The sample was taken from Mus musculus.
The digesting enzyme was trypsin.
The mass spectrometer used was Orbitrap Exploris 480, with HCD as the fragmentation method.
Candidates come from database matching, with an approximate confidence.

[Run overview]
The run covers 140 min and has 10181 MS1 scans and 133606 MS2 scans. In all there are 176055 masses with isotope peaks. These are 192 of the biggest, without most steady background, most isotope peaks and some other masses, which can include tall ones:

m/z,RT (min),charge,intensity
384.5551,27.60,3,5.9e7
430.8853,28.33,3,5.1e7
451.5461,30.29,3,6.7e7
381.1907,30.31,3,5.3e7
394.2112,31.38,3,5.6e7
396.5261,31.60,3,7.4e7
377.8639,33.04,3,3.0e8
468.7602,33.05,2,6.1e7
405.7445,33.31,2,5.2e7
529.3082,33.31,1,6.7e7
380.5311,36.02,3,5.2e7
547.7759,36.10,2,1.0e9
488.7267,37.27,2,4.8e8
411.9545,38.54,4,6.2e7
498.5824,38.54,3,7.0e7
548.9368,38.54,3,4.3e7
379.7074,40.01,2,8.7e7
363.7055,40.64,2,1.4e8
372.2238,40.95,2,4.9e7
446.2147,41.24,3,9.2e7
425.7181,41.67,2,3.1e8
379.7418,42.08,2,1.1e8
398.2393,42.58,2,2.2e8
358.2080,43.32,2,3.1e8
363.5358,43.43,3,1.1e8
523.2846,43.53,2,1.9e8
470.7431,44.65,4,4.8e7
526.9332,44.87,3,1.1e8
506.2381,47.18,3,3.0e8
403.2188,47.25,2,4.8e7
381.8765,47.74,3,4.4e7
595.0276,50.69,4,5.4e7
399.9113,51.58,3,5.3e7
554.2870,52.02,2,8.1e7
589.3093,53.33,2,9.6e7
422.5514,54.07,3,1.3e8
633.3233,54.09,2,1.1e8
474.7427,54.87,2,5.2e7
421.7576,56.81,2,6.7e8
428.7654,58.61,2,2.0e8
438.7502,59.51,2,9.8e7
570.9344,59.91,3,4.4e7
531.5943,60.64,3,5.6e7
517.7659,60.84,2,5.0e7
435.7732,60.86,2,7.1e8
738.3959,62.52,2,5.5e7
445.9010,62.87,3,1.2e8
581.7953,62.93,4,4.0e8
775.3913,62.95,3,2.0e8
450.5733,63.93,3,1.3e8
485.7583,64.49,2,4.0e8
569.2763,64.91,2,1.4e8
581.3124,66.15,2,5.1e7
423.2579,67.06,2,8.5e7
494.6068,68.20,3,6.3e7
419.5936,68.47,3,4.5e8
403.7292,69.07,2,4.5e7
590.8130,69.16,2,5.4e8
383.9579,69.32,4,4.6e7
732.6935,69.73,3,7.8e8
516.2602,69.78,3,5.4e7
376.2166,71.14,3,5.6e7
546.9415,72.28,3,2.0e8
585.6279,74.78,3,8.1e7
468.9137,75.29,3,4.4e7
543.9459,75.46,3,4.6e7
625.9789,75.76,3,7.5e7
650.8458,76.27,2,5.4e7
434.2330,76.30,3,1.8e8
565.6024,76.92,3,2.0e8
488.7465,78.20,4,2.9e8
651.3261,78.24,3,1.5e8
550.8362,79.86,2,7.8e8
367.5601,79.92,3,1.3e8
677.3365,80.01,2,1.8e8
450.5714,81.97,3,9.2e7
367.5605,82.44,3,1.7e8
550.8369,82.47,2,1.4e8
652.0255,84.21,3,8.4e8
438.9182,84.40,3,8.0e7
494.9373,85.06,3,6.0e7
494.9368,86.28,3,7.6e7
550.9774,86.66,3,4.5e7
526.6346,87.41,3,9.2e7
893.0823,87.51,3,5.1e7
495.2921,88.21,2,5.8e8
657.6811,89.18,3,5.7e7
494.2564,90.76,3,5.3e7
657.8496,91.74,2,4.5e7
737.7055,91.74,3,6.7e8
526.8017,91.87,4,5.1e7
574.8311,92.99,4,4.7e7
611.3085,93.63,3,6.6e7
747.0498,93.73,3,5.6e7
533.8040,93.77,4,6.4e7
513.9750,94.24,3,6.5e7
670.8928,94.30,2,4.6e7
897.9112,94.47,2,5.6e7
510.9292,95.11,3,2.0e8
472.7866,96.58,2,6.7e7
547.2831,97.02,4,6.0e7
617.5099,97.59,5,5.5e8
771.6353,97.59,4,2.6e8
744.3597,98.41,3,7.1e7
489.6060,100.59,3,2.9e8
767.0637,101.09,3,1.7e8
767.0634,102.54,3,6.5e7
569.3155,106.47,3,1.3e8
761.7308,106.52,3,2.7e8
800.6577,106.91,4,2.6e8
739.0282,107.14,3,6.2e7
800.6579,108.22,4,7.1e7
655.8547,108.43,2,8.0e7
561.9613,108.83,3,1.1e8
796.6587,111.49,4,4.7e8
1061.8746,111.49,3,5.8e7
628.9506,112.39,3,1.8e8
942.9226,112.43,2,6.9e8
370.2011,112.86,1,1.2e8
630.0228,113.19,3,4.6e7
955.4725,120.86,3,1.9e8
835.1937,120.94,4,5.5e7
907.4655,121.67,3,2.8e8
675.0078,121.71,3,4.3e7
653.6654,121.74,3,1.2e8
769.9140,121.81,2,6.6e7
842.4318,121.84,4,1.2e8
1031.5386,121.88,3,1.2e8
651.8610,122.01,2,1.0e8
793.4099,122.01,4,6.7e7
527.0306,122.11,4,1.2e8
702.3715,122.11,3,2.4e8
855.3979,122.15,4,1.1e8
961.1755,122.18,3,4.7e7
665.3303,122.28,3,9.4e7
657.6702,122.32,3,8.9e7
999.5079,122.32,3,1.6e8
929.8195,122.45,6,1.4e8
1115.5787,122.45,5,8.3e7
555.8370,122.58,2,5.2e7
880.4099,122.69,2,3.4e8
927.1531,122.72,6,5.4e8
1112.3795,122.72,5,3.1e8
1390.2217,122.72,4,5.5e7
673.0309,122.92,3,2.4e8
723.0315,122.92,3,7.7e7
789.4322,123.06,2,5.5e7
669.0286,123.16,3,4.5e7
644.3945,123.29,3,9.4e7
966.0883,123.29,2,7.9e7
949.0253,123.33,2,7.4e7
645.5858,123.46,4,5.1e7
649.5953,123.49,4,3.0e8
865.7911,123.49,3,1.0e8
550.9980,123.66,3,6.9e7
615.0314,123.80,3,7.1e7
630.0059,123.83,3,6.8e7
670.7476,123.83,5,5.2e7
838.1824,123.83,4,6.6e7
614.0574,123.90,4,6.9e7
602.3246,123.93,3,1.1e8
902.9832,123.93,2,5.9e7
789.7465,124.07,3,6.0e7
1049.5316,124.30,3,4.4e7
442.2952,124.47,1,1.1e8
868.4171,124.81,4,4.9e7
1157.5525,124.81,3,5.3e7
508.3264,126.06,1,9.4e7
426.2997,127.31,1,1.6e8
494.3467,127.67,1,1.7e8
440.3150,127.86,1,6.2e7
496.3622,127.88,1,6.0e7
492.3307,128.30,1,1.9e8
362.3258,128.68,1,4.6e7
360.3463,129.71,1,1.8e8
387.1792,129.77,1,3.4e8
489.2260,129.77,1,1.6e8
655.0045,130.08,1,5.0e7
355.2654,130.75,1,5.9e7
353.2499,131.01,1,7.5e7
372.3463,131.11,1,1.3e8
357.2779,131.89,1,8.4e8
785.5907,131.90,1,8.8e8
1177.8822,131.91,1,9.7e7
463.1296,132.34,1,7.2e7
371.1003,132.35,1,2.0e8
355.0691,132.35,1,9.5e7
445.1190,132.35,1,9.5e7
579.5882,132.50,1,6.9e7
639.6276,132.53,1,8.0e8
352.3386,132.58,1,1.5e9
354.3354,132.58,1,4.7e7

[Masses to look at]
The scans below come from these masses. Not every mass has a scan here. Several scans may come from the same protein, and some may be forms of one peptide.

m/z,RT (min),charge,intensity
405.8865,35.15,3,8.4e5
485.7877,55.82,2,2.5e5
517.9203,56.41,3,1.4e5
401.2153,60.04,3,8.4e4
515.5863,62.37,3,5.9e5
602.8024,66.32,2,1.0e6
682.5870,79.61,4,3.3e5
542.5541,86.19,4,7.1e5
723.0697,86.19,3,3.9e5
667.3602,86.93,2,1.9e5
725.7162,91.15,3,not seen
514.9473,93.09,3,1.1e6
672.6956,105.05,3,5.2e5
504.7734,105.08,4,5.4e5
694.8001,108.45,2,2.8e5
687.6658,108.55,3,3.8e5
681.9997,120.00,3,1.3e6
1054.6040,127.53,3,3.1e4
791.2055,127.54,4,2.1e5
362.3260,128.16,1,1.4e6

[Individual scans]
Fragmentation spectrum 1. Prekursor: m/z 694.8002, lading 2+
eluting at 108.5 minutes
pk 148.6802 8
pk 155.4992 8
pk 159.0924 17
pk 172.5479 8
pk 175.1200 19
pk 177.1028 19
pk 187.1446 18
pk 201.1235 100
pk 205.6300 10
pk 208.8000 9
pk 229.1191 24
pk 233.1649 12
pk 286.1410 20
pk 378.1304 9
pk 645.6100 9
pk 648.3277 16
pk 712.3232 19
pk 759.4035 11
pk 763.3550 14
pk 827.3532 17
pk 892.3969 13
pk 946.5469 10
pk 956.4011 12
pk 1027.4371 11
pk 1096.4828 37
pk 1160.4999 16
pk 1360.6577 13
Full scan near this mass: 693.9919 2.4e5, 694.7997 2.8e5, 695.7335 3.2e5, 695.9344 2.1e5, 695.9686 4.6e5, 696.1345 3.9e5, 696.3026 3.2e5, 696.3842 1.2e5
Possible identities: {"DIGFEDGWFM(ox)R": "99%"}
From: Lysosomal phospholipase A and acyltransferase (Pla2g15, Q8VEB4)
Peak assignments:
ion	m/z
imm(W)	159.0924
y1	175.1200
a2	201.1235
b2	229.1191
b3	286.1410
y5-CH4SO	648.3277
y5	712.3232
y6-CH4SO	763.3550
y6	827.3532
y7-CH4SO	892.3969
y7	956.4011
y9-CH4SO	1096.4828
y9	1160.4999

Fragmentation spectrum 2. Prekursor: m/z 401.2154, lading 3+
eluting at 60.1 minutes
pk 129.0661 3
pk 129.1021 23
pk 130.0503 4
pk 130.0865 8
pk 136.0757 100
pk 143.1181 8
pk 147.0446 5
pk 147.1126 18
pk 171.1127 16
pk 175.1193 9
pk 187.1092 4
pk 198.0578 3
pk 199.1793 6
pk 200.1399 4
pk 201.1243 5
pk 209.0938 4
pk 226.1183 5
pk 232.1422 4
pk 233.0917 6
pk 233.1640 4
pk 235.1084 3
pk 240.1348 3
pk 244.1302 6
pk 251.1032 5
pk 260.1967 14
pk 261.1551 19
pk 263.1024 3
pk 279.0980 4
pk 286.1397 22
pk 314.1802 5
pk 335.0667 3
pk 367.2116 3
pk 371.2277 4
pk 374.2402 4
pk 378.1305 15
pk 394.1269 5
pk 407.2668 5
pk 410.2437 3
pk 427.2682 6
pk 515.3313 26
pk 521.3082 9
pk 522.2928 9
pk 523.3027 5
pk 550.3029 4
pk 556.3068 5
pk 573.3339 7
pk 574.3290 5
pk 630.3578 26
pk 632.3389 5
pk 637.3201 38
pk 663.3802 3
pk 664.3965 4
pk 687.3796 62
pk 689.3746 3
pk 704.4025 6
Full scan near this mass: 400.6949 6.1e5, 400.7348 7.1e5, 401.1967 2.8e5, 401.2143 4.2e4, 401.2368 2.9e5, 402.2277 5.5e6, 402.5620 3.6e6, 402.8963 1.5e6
Possible identities: no peptide assigned

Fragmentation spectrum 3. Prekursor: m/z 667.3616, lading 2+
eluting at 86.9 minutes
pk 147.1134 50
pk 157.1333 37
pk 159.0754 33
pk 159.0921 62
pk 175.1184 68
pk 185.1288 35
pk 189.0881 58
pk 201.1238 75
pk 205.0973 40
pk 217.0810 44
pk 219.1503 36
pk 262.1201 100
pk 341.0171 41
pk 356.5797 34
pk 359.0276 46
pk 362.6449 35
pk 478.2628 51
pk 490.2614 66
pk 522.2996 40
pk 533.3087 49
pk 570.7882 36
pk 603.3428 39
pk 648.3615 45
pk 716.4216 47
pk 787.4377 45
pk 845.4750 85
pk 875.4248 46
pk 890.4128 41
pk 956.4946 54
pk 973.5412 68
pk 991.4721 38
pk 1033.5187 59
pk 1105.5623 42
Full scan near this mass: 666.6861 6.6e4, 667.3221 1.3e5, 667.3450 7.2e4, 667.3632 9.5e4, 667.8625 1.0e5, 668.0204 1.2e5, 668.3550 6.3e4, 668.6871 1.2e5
Possible identities: {"FGGVQELLSQQK": "99%"}
From: ADP-ribose glycohydrolase OARD1 (Oard1, Q8R5F3)
Peak assignments:
ion	m/z
y1	147.1134
b2	205.0973
b3	262.1201
y8-H2O 2+	478.2628
y4	490.2614
y5	603.3428
y6	716.4216
y7	845.4750
y8-NH3	956.4946
y8	973.5412

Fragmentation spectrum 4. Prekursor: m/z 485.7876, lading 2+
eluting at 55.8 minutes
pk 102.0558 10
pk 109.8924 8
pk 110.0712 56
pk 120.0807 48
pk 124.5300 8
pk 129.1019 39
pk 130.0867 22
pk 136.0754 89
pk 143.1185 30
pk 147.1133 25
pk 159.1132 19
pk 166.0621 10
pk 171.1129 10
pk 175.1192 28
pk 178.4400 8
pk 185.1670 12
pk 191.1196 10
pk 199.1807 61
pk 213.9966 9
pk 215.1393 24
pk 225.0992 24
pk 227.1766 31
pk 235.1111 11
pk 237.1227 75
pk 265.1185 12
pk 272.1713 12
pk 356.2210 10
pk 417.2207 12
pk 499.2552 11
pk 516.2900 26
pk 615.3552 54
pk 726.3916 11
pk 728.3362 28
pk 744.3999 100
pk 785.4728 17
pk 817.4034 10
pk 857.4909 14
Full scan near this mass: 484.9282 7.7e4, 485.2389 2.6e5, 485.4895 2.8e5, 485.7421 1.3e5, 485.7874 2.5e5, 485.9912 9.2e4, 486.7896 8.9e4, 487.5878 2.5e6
Possible identities: {"LLEVVNQR": "99%"}
From: [F-actin]-monooxygenase MICAL1 (Mical1, Q8VDP3)
Peak assignments:
ion	m/z
imm(E)	102.0558
y1	175.1192
a2	199.1807
b2	227.1766
b3	356.2210
y3	417.2207
y4-NH3	499.2552
y4	516.2900
y5	615.3552
y6-H2O	726.3916
y6	744.3999
y7	857.4909

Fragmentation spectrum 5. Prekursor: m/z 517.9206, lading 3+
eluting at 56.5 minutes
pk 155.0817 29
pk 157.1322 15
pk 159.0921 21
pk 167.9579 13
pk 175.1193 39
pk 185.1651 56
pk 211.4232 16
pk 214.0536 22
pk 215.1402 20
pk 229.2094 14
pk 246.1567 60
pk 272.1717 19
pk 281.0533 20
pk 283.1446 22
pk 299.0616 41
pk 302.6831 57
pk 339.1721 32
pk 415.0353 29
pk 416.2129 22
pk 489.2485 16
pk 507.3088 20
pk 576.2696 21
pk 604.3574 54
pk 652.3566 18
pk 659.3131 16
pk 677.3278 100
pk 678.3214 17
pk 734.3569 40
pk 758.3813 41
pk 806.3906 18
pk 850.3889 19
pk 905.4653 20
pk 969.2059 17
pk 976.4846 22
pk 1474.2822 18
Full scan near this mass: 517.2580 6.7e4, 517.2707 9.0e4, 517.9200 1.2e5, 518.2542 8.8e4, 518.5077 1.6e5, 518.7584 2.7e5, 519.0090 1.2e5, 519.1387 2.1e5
Possible identities: {"TM(ox)DVIAEGDPGFKR": "90%"}
From: Protein FAM114A2 (Fam114a2, Q8VE88)
Peak assignments:
ion	m/z
y1	175.1193
y5 2+	302.6831
y4	507.3088
b5	576.2696
y5	604.3574
y9	976.4846

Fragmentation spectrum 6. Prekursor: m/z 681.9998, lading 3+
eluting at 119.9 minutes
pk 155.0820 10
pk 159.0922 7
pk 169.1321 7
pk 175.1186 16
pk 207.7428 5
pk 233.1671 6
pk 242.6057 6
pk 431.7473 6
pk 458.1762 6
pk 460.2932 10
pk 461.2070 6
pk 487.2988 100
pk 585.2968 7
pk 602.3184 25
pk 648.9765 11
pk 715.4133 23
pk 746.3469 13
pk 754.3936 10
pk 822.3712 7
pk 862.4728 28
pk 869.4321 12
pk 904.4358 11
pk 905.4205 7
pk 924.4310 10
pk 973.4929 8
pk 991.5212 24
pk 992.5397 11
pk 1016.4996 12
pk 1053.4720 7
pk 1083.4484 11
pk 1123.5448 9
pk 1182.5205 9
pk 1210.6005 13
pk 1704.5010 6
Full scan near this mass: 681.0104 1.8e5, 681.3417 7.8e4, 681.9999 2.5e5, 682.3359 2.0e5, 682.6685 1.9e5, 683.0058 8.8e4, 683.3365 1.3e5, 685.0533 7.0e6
Possible identities: {"VPGFGETFSMEFLDPSKR": "90%"}
From: Lysosomal phospholipase A and acyltransferase (Pla2g15, Q8VEB4)
Peak assignments:
ion	m/z
internal-PG	155.0820
a2	169.1321
y1	175.1186
y7 2+	431.7473
y4	487.2988
y5-NH3	585.2968
y5	602.3184
y17 3+	648.9765
y6	715.4133
y7	862.4728
b9-H2O	904.4358
y16 2+	924.4310
y8-H2O	973.4929
y8	991.5212
b10	1053.4720
b11	1182.5205

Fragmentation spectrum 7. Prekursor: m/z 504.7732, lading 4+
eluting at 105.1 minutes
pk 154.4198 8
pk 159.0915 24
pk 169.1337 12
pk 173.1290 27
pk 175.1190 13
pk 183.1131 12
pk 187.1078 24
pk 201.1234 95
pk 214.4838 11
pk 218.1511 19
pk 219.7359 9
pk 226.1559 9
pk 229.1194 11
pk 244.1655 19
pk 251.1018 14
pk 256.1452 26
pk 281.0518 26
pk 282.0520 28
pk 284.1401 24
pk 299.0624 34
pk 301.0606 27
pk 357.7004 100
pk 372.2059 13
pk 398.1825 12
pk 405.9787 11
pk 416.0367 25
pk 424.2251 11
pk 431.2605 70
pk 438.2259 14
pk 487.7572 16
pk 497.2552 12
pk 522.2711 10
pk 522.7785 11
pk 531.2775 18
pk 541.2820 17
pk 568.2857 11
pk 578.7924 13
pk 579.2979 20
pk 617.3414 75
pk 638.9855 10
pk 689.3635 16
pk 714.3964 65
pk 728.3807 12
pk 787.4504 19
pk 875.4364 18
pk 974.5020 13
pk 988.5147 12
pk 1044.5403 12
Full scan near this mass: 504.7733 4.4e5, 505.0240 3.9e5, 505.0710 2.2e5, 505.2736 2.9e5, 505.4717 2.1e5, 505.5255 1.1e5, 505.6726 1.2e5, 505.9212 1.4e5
Possible identities: {"DKYIHAFVSLGAPWGGVAK": "90%"}
From: Lysosomal phospholipase A and acyltransferase (Pla2g15, Q8VEB4)
Peak assignments:
ion	m/z
imm(W)	159.0915
internal-VS	187.1078
y2-NH3	201.1234
y2	218.1511
internal-PW-CO	256.1452
internal-PW	284.1401
y7 2+	357.7004
internal-PWGG	398.1825
y5	431.2605
b7 2+	438.2259
b8 2+	487.7572
internal-PWGGV	497.2552
b9-H2O 2+	522.2711
b9 2+	531.2775
internal-PWGGVA	568.2857
b10-NH3 2+	579.2979
y6	617.3414
y7	714.3964
b6	728.3807
b7	875.4364
b8	974.5020

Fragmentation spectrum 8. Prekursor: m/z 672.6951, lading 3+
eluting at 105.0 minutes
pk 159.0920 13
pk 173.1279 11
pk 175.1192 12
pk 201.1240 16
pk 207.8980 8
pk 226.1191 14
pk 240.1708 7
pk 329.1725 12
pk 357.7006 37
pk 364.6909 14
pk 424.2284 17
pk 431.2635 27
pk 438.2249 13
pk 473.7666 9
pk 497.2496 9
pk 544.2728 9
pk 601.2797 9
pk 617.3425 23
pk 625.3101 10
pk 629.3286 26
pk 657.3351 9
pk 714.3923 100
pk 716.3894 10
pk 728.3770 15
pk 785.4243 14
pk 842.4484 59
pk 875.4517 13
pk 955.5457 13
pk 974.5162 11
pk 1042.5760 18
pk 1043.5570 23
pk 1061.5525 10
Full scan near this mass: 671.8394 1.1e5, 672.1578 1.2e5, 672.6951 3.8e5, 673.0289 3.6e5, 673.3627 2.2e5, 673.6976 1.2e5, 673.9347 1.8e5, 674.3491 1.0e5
Same neutral mass as scan 7, at another charge and at about the same time. Shared peaks include scan 7's b6, b7, b7 2+, b8, y5, y6, y7 and y7 2+.
Possible identities: {"DKYIHAFVSLGAPWGGVAK": "99%"}
From: Lysosomal phospholipase A and acyltransferase (Pla2g15, Q8VEB4)
Peak assignments:
ion	m/z
imm(W)	159.0920
y2-NH3	201.1240
b2-H2O	226.1191
b5 2+	329.1725
y7 2+	357.7006
b6 2+	364.6909
y5	431.2635
b7 2+	438.2249
internal-PWGGV	497.2496
y6	617.3425
b5	657.3351
y7	714.3923
b6	728.3770
y8	785.4243
y9	842.4484
b7	875.4517
y10	955.5457
b8	974.5162
y11	1042.5760
b9	1061.5525

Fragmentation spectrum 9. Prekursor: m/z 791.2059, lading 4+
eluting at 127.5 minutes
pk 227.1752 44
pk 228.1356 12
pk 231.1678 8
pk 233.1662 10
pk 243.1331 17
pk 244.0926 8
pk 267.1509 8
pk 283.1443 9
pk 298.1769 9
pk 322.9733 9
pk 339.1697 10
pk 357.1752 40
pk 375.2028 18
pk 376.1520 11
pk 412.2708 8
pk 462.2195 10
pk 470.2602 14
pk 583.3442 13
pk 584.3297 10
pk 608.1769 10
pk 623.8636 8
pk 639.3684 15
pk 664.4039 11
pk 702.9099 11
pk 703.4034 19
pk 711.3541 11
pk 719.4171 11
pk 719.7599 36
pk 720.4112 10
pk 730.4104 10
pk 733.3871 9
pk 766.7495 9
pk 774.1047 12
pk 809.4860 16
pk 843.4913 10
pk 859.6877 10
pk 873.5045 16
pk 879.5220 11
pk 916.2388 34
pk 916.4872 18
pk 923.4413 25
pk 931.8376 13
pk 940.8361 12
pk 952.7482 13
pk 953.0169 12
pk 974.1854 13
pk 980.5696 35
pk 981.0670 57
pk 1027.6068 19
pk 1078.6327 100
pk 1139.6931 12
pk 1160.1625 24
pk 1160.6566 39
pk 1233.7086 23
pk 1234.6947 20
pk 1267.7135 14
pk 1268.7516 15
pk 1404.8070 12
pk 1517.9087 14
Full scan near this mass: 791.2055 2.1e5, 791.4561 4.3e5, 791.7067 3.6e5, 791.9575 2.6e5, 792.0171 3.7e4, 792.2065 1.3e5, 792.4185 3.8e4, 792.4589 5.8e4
Possible identities: {"IIIENLFYPVTLEVLHQIFSKFGTVLK": "90%"}
From: Polypyrimidine tract-binding protein 3 (Ptbp3, Q8BHD7)
Peak assignments:
ion	m/z
b2	227.1752
internal-PVT	298.1769
internal-IEN-H2O	339.1697
internal-IEN	357.1752
internal-NLF	375.2028
internal-IIEN	470.2602
b5	583.3442
internal-PVTLEV	639.3684
y6	664.4039
y12 2+	702.9099
y19 3+	719.4171
b7	843.4913
y15 2+	873.5045
y8	879.5220
y17 2+	980.5696
y17 2+ M+1	981.0670
y19 2+	1078.6327
y10	1139.6931
y20 2+	1160.1625
y20 2+ M+1	1160.6566
y21 2+	1233.7086
y12	1404.8070
y13	1517.9087

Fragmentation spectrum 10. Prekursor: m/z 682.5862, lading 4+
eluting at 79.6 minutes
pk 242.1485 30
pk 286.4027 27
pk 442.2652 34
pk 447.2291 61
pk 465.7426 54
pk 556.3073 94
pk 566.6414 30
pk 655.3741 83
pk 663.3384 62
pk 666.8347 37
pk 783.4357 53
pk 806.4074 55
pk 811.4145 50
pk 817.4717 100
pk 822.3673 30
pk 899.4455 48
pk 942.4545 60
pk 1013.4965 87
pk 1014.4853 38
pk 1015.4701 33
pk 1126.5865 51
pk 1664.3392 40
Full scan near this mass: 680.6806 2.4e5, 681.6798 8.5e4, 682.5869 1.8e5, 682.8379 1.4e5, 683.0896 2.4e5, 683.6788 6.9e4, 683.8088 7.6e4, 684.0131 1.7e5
Possible identities: {"KENALVQM(ox)ADASQAQLAMNHLSGQR": "90%"}
From: Polypyrimidine tract-binding protein 3 (Ptbp3, Q8BHD7)
Peak assignments:
ion	m/z
internal-QL	242.1485
y4	447.2291
b8 2+	465.7426
b5	556.3073
b6	655.3741
y12 2+	663.3384
b7	783.4357
y15 2+	806.4074
y7	811.4145
y17 2+	899.4455
y8	942.4545
y9	1013.4965
y10	1126.5865

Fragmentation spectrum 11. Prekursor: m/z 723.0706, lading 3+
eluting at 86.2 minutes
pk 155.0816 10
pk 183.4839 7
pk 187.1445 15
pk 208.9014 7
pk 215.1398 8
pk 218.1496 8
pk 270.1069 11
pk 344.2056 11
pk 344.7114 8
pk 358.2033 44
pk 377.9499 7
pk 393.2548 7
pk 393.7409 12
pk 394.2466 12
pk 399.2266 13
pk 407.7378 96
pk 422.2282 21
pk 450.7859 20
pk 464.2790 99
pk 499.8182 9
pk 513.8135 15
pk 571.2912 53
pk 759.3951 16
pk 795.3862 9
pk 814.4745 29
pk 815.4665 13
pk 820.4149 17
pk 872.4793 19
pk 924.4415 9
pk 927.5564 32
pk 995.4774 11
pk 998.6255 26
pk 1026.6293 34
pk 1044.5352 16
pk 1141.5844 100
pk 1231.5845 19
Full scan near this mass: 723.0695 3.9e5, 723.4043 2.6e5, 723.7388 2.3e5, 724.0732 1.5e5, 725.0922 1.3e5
Possible identities: {"QRHPPVVLVPGDLGNQLEAK": "90%"}
From: Lysosomal phospholipase A and acyltransferase (Pla2g15, Q8VEB4)
Peak assignments:
ion	m/z
internal-PG	155.0816
y2	218.1496
internal-PGD	270.1069
b6 2+	358.2033
b7-NH3 2+	399.2266
b7 2+	407.7378
b3	422.2282
b8 2+	464.2790
b9 2+	513.8135
y11 2+	571.2912
y7	759.3951
b7	814.4745
y8	872.4793
b8	927.5564
a9	998.6255
b9	1026.6293
y10	1044.5352
y11	1141.5844

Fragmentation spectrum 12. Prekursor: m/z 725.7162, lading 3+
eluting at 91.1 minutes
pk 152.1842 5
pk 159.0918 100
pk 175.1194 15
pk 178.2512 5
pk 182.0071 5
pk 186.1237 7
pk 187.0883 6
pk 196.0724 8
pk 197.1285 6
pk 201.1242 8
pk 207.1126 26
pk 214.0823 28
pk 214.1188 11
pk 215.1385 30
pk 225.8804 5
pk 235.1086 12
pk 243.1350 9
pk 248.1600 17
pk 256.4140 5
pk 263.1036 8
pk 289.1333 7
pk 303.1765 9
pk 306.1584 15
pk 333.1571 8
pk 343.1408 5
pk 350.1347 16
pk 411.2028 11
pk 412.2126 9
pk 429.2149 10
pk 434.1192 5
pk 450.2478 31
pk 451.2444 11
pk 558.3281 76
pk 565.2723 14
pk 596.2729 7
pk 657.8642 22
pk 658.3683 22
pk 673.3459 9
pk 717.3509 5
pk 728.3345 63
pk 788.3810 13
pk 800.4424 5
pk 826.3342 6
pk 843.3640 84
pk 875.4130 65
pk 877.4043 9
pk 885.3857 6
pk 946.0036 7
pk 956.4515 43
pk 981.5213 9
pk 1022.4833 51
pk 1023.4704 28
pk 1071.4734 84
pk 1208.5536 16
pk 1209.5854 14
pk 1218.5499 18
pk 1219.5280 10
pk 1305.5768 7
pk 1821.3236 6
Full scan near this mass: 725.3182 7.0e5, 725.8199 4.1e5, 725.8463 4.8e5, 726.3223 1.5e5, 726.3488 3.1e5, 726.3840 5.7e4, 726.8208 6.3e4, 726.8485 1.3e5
Possible identities: {"NVAQYGLDPATRYPNLNLR": "70%"}
From: [F-actin]-monooxygenase MICAL1 (Mical1, Q8VDP3), if the peptide is right
Peak assignments:
ion	m/z
y1	175.1194
a2	186.1237
b2	214.1188
y11 2+	657.8642
y11 2+ M+1	658.3683
y14 2+	800.4424
y16 2+	946.0036
y17 2+	981.5213
Probable co-eluting peptide: ELWFSDDPNVTK, 2+, precursor 725.85. Ions: b2 243.1350, y2 248.1600, b3 429.2149, y5 558.3281, y7 788.3810, y8 875.4130, y9 1022.4833

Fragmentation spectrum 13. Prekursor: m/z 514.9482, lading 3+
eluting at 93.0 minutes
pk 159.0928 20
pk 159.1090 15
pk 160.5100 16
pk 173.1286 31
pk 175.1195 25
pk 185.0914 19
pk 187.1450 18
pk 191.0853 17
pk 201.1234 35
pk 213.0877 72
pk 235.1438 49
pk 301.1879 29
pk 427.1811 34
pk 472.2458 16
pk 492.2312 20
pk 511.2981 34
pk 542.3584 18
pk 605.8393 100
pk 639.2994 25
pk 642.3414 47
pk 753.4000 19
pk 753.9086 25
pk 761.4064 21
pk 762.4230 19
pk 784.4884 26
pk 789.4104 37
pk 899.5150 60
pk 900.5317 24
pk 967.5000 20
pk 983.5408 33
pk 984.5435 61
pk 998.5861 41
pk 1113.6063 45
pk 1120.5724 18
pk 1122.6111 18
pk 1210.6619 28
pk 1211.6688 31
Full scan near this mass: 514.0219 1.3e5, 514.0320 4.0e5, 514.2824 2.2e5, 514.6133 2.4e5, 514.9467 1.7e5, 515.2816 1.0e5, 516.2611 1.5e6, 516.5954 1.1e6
Possible identities: no reliable match

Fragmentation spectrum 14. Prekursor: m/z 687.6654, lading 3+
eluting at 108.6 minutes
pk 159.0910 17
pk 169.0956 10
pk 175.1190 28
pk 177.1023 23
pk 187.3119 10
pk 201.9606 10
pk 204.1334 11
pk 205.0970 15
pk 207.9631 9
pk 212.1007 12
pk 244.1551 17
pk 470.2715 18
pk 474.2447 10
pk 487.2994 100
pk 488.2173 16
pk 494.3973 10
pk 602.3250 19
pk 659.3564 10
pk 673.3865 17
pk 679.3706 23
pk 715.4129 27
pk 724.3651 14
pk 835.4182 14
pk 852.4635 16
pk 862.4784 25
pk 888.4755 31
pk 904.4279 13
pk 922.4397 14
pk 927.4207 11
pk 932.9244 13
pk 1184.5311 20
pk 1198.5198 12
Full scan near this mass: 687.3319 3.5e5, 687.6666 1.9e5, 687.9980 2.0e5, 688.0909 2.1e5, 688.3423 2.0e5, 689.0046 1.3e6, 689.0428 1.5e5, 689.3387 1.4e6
Possible identities: {"VPGFGETFSM(ox)EFLDPSKR isolated at M+1": "90%"}
From: Lysosomal phospholipase A and acyltransferase (Pla2g15, Q8VEB4)
Peak assignments:
ion	m/z
y1	175.1190
internal-GF-CO	177.1023
internal-GF	205.0970
y4 2+	244.1551
y4-NH3	470.2715
y4	487.2994
internal-PGFGE	488.2173
y5	602.3250
y6	715.4129
y7	862.4784
b9-H2O	904.4279
b9	922.4397
b11	1198.5198

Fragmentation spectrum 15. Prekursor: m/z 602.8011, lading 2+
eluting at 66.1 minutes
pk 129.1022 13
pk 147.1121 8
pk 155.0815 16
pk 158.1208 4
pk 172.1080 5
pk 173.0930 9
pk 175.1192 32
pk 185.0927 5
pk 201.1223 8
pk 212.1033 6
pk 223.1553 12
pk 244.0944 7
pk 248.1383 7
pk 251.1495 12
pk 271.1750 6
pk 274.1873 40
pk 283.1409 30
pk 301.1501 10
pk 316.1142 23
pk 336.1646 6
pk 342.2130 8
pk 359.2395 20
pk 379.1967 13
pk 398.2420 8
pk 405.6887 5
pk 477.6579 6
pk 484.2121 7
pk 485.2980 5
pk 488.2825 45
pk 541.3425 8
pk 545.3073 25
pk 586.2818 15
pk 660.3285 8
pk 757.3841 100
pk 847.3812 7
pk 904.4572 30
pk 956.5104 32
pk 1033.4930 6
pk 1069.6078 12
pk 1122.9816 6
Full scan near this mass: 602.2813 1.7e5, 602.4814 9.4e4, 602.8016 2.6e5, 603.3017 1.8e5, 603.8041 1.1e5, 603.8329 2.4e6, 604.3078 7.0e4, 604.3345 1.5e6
Possible identities: {"ATQFPDGVDVR": "99%"}
From: Lysosomal phospholipase A and acyltransferase (Pla2g15, Q8VEB4)
Peak assignments:
ion	m/z
b2-H2O	155.0815
b2	173.0930
y1	175.1192
y2	274.1873
b3-H2O	283.1409
b3	301.1501
y7 2+	379.1967
y4	488.2825
y5	545.3073
y6	660.3285
y7	757.3841
y8	904.4572

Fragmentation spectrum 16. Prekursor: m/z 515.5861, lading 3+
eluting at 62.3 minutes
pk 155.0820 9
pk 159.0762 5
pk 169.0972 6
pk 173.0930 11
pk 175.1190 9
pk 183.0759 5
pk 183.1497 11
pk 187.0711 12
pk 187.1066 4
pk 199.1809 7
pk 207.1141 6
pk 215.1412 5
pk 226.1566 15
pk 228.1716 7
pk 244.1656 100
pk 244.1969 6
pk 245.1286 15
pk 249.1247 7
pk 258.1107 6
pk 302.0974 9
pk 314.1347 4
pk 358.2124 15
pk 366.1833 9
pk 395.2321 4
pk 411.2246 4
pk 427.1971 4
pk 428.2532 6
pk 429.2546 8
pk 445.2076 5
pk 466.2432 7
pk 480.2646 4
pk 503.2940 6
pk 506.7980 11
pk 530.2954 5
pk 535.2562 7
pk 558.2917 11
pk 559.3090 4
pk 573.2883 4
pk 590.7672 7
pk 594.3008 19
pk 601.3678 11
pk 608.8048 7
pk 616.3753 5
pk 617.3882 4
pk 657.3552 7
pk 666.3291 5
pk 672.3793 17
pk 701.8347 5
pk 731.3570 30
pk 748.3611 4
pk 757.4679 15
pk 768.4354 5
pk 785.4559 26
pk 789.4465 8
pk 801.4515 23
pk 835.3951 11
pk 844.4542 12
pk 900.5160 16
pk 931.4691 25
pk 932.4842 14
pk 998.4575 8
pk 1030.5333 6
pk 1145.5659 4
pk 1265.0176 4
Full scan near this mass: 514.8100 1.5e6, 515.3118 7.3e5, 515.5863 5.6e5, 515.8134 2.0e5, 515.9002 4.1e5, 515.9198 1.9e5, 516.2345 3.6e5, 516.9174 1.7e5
Possible identities: {"AAADADVSLHNFSAR": "99%"}
From: Proteasome assembly chaperone 4 (Psmg4, P0C7N9)
Peak assignments:
ion	m/z
y1	175.1190
internal-AAD	258.1107
internal-DAD	302.0974
y6 2+	366.1833
y8 2+	466.2432
y4	480.2646
y10 2+	573.2883
y5	594.3008
y11 2+	608.8048
y12 2+	666.3291
y13 2+	701.8347
y6	731.3570
y7	844.4542
y8	931.4691
y9	1030.5333
y10	1145.5659
Probable co-eluting peptide: KVEAPFIPK, 2+, precursor 514.81. Ions: b2 228.1716, y2 244.1656, b4 428.2532, y5 601.3678, b7 785.4559, y7 801.4515, y8 900.5160

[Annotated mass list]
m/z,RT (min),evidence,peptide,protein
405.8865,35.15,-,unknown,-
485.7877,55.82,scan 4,LLEVVNQR,Mical1
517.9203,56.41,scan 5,TM(ox)DVIAEGDPGFKR,Fam114a2
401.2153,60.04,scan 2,unknown,-
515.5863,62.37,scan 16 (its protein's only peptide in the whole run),AAADADVSLHNFSAR,Psmg4 (rests on one peptide)
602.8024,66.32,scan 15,ATQFPDGVDVR,Pla2g15
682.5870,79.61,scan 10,KENALVQM(ox)ADASQAQLAMNHLSGQR,Ptbp3
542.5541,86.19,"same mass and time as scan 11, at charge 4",QRHPPVVLVPGDLGNQLEAK,Pla2g15
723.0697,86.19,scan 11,QRHPPVVLVPGDLGNQLEAK,Pla2g15
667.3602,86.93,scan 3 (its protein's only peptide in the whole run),FGGVQELLSQQK,Oard1 (rests on one peptide)
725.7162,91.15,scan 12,NVAQYGLDPATRYPNLNLR (uncertain),"Mical1, if the peptide is right"
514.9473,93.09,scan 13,unknown,-
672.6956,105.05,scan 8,DKYIHAFVSLGAPWGGVAK,Pla2g15
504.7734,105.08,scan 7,DKYIHAFVSLGAPWGGVAK,Pla2g15
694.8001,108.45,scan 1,DIGFEDGWFM(ox)R,Pla2g15
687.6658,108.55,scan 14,VPGFGETFSM(ox)EFLDPSKR isolated at M+1,Pla2g15
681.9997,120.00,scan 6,VPGFGETFSMEFLDPSKR,Pla2g15
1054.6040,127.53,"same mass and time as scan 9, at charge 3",IIIENLFYPVTLEVLHQIFSKFGTVLK,Ptbp3
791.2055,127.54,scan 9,IIIENLFYPVTLEVLHQIFSKFGTVLK,Ptbp3
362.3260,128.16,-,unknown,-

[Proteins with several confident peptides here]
- Scans 1, 6, 7, 8, 11, 14 and 15: 5 peptides of Lysosomal phospholipase A and acyltransferase (Pla2g15, Q8VEB4). These scans cover residues 35-54, 104-132, 217-235 and 301-311 of its 412 residues.
- Scans 9 and 10: 2 peptides of Polypyrimidine tract-binding protein 3 (Ptbp3, Q8BHD7). These scans cover residues 155-181 and 366-390 of its 523 residues.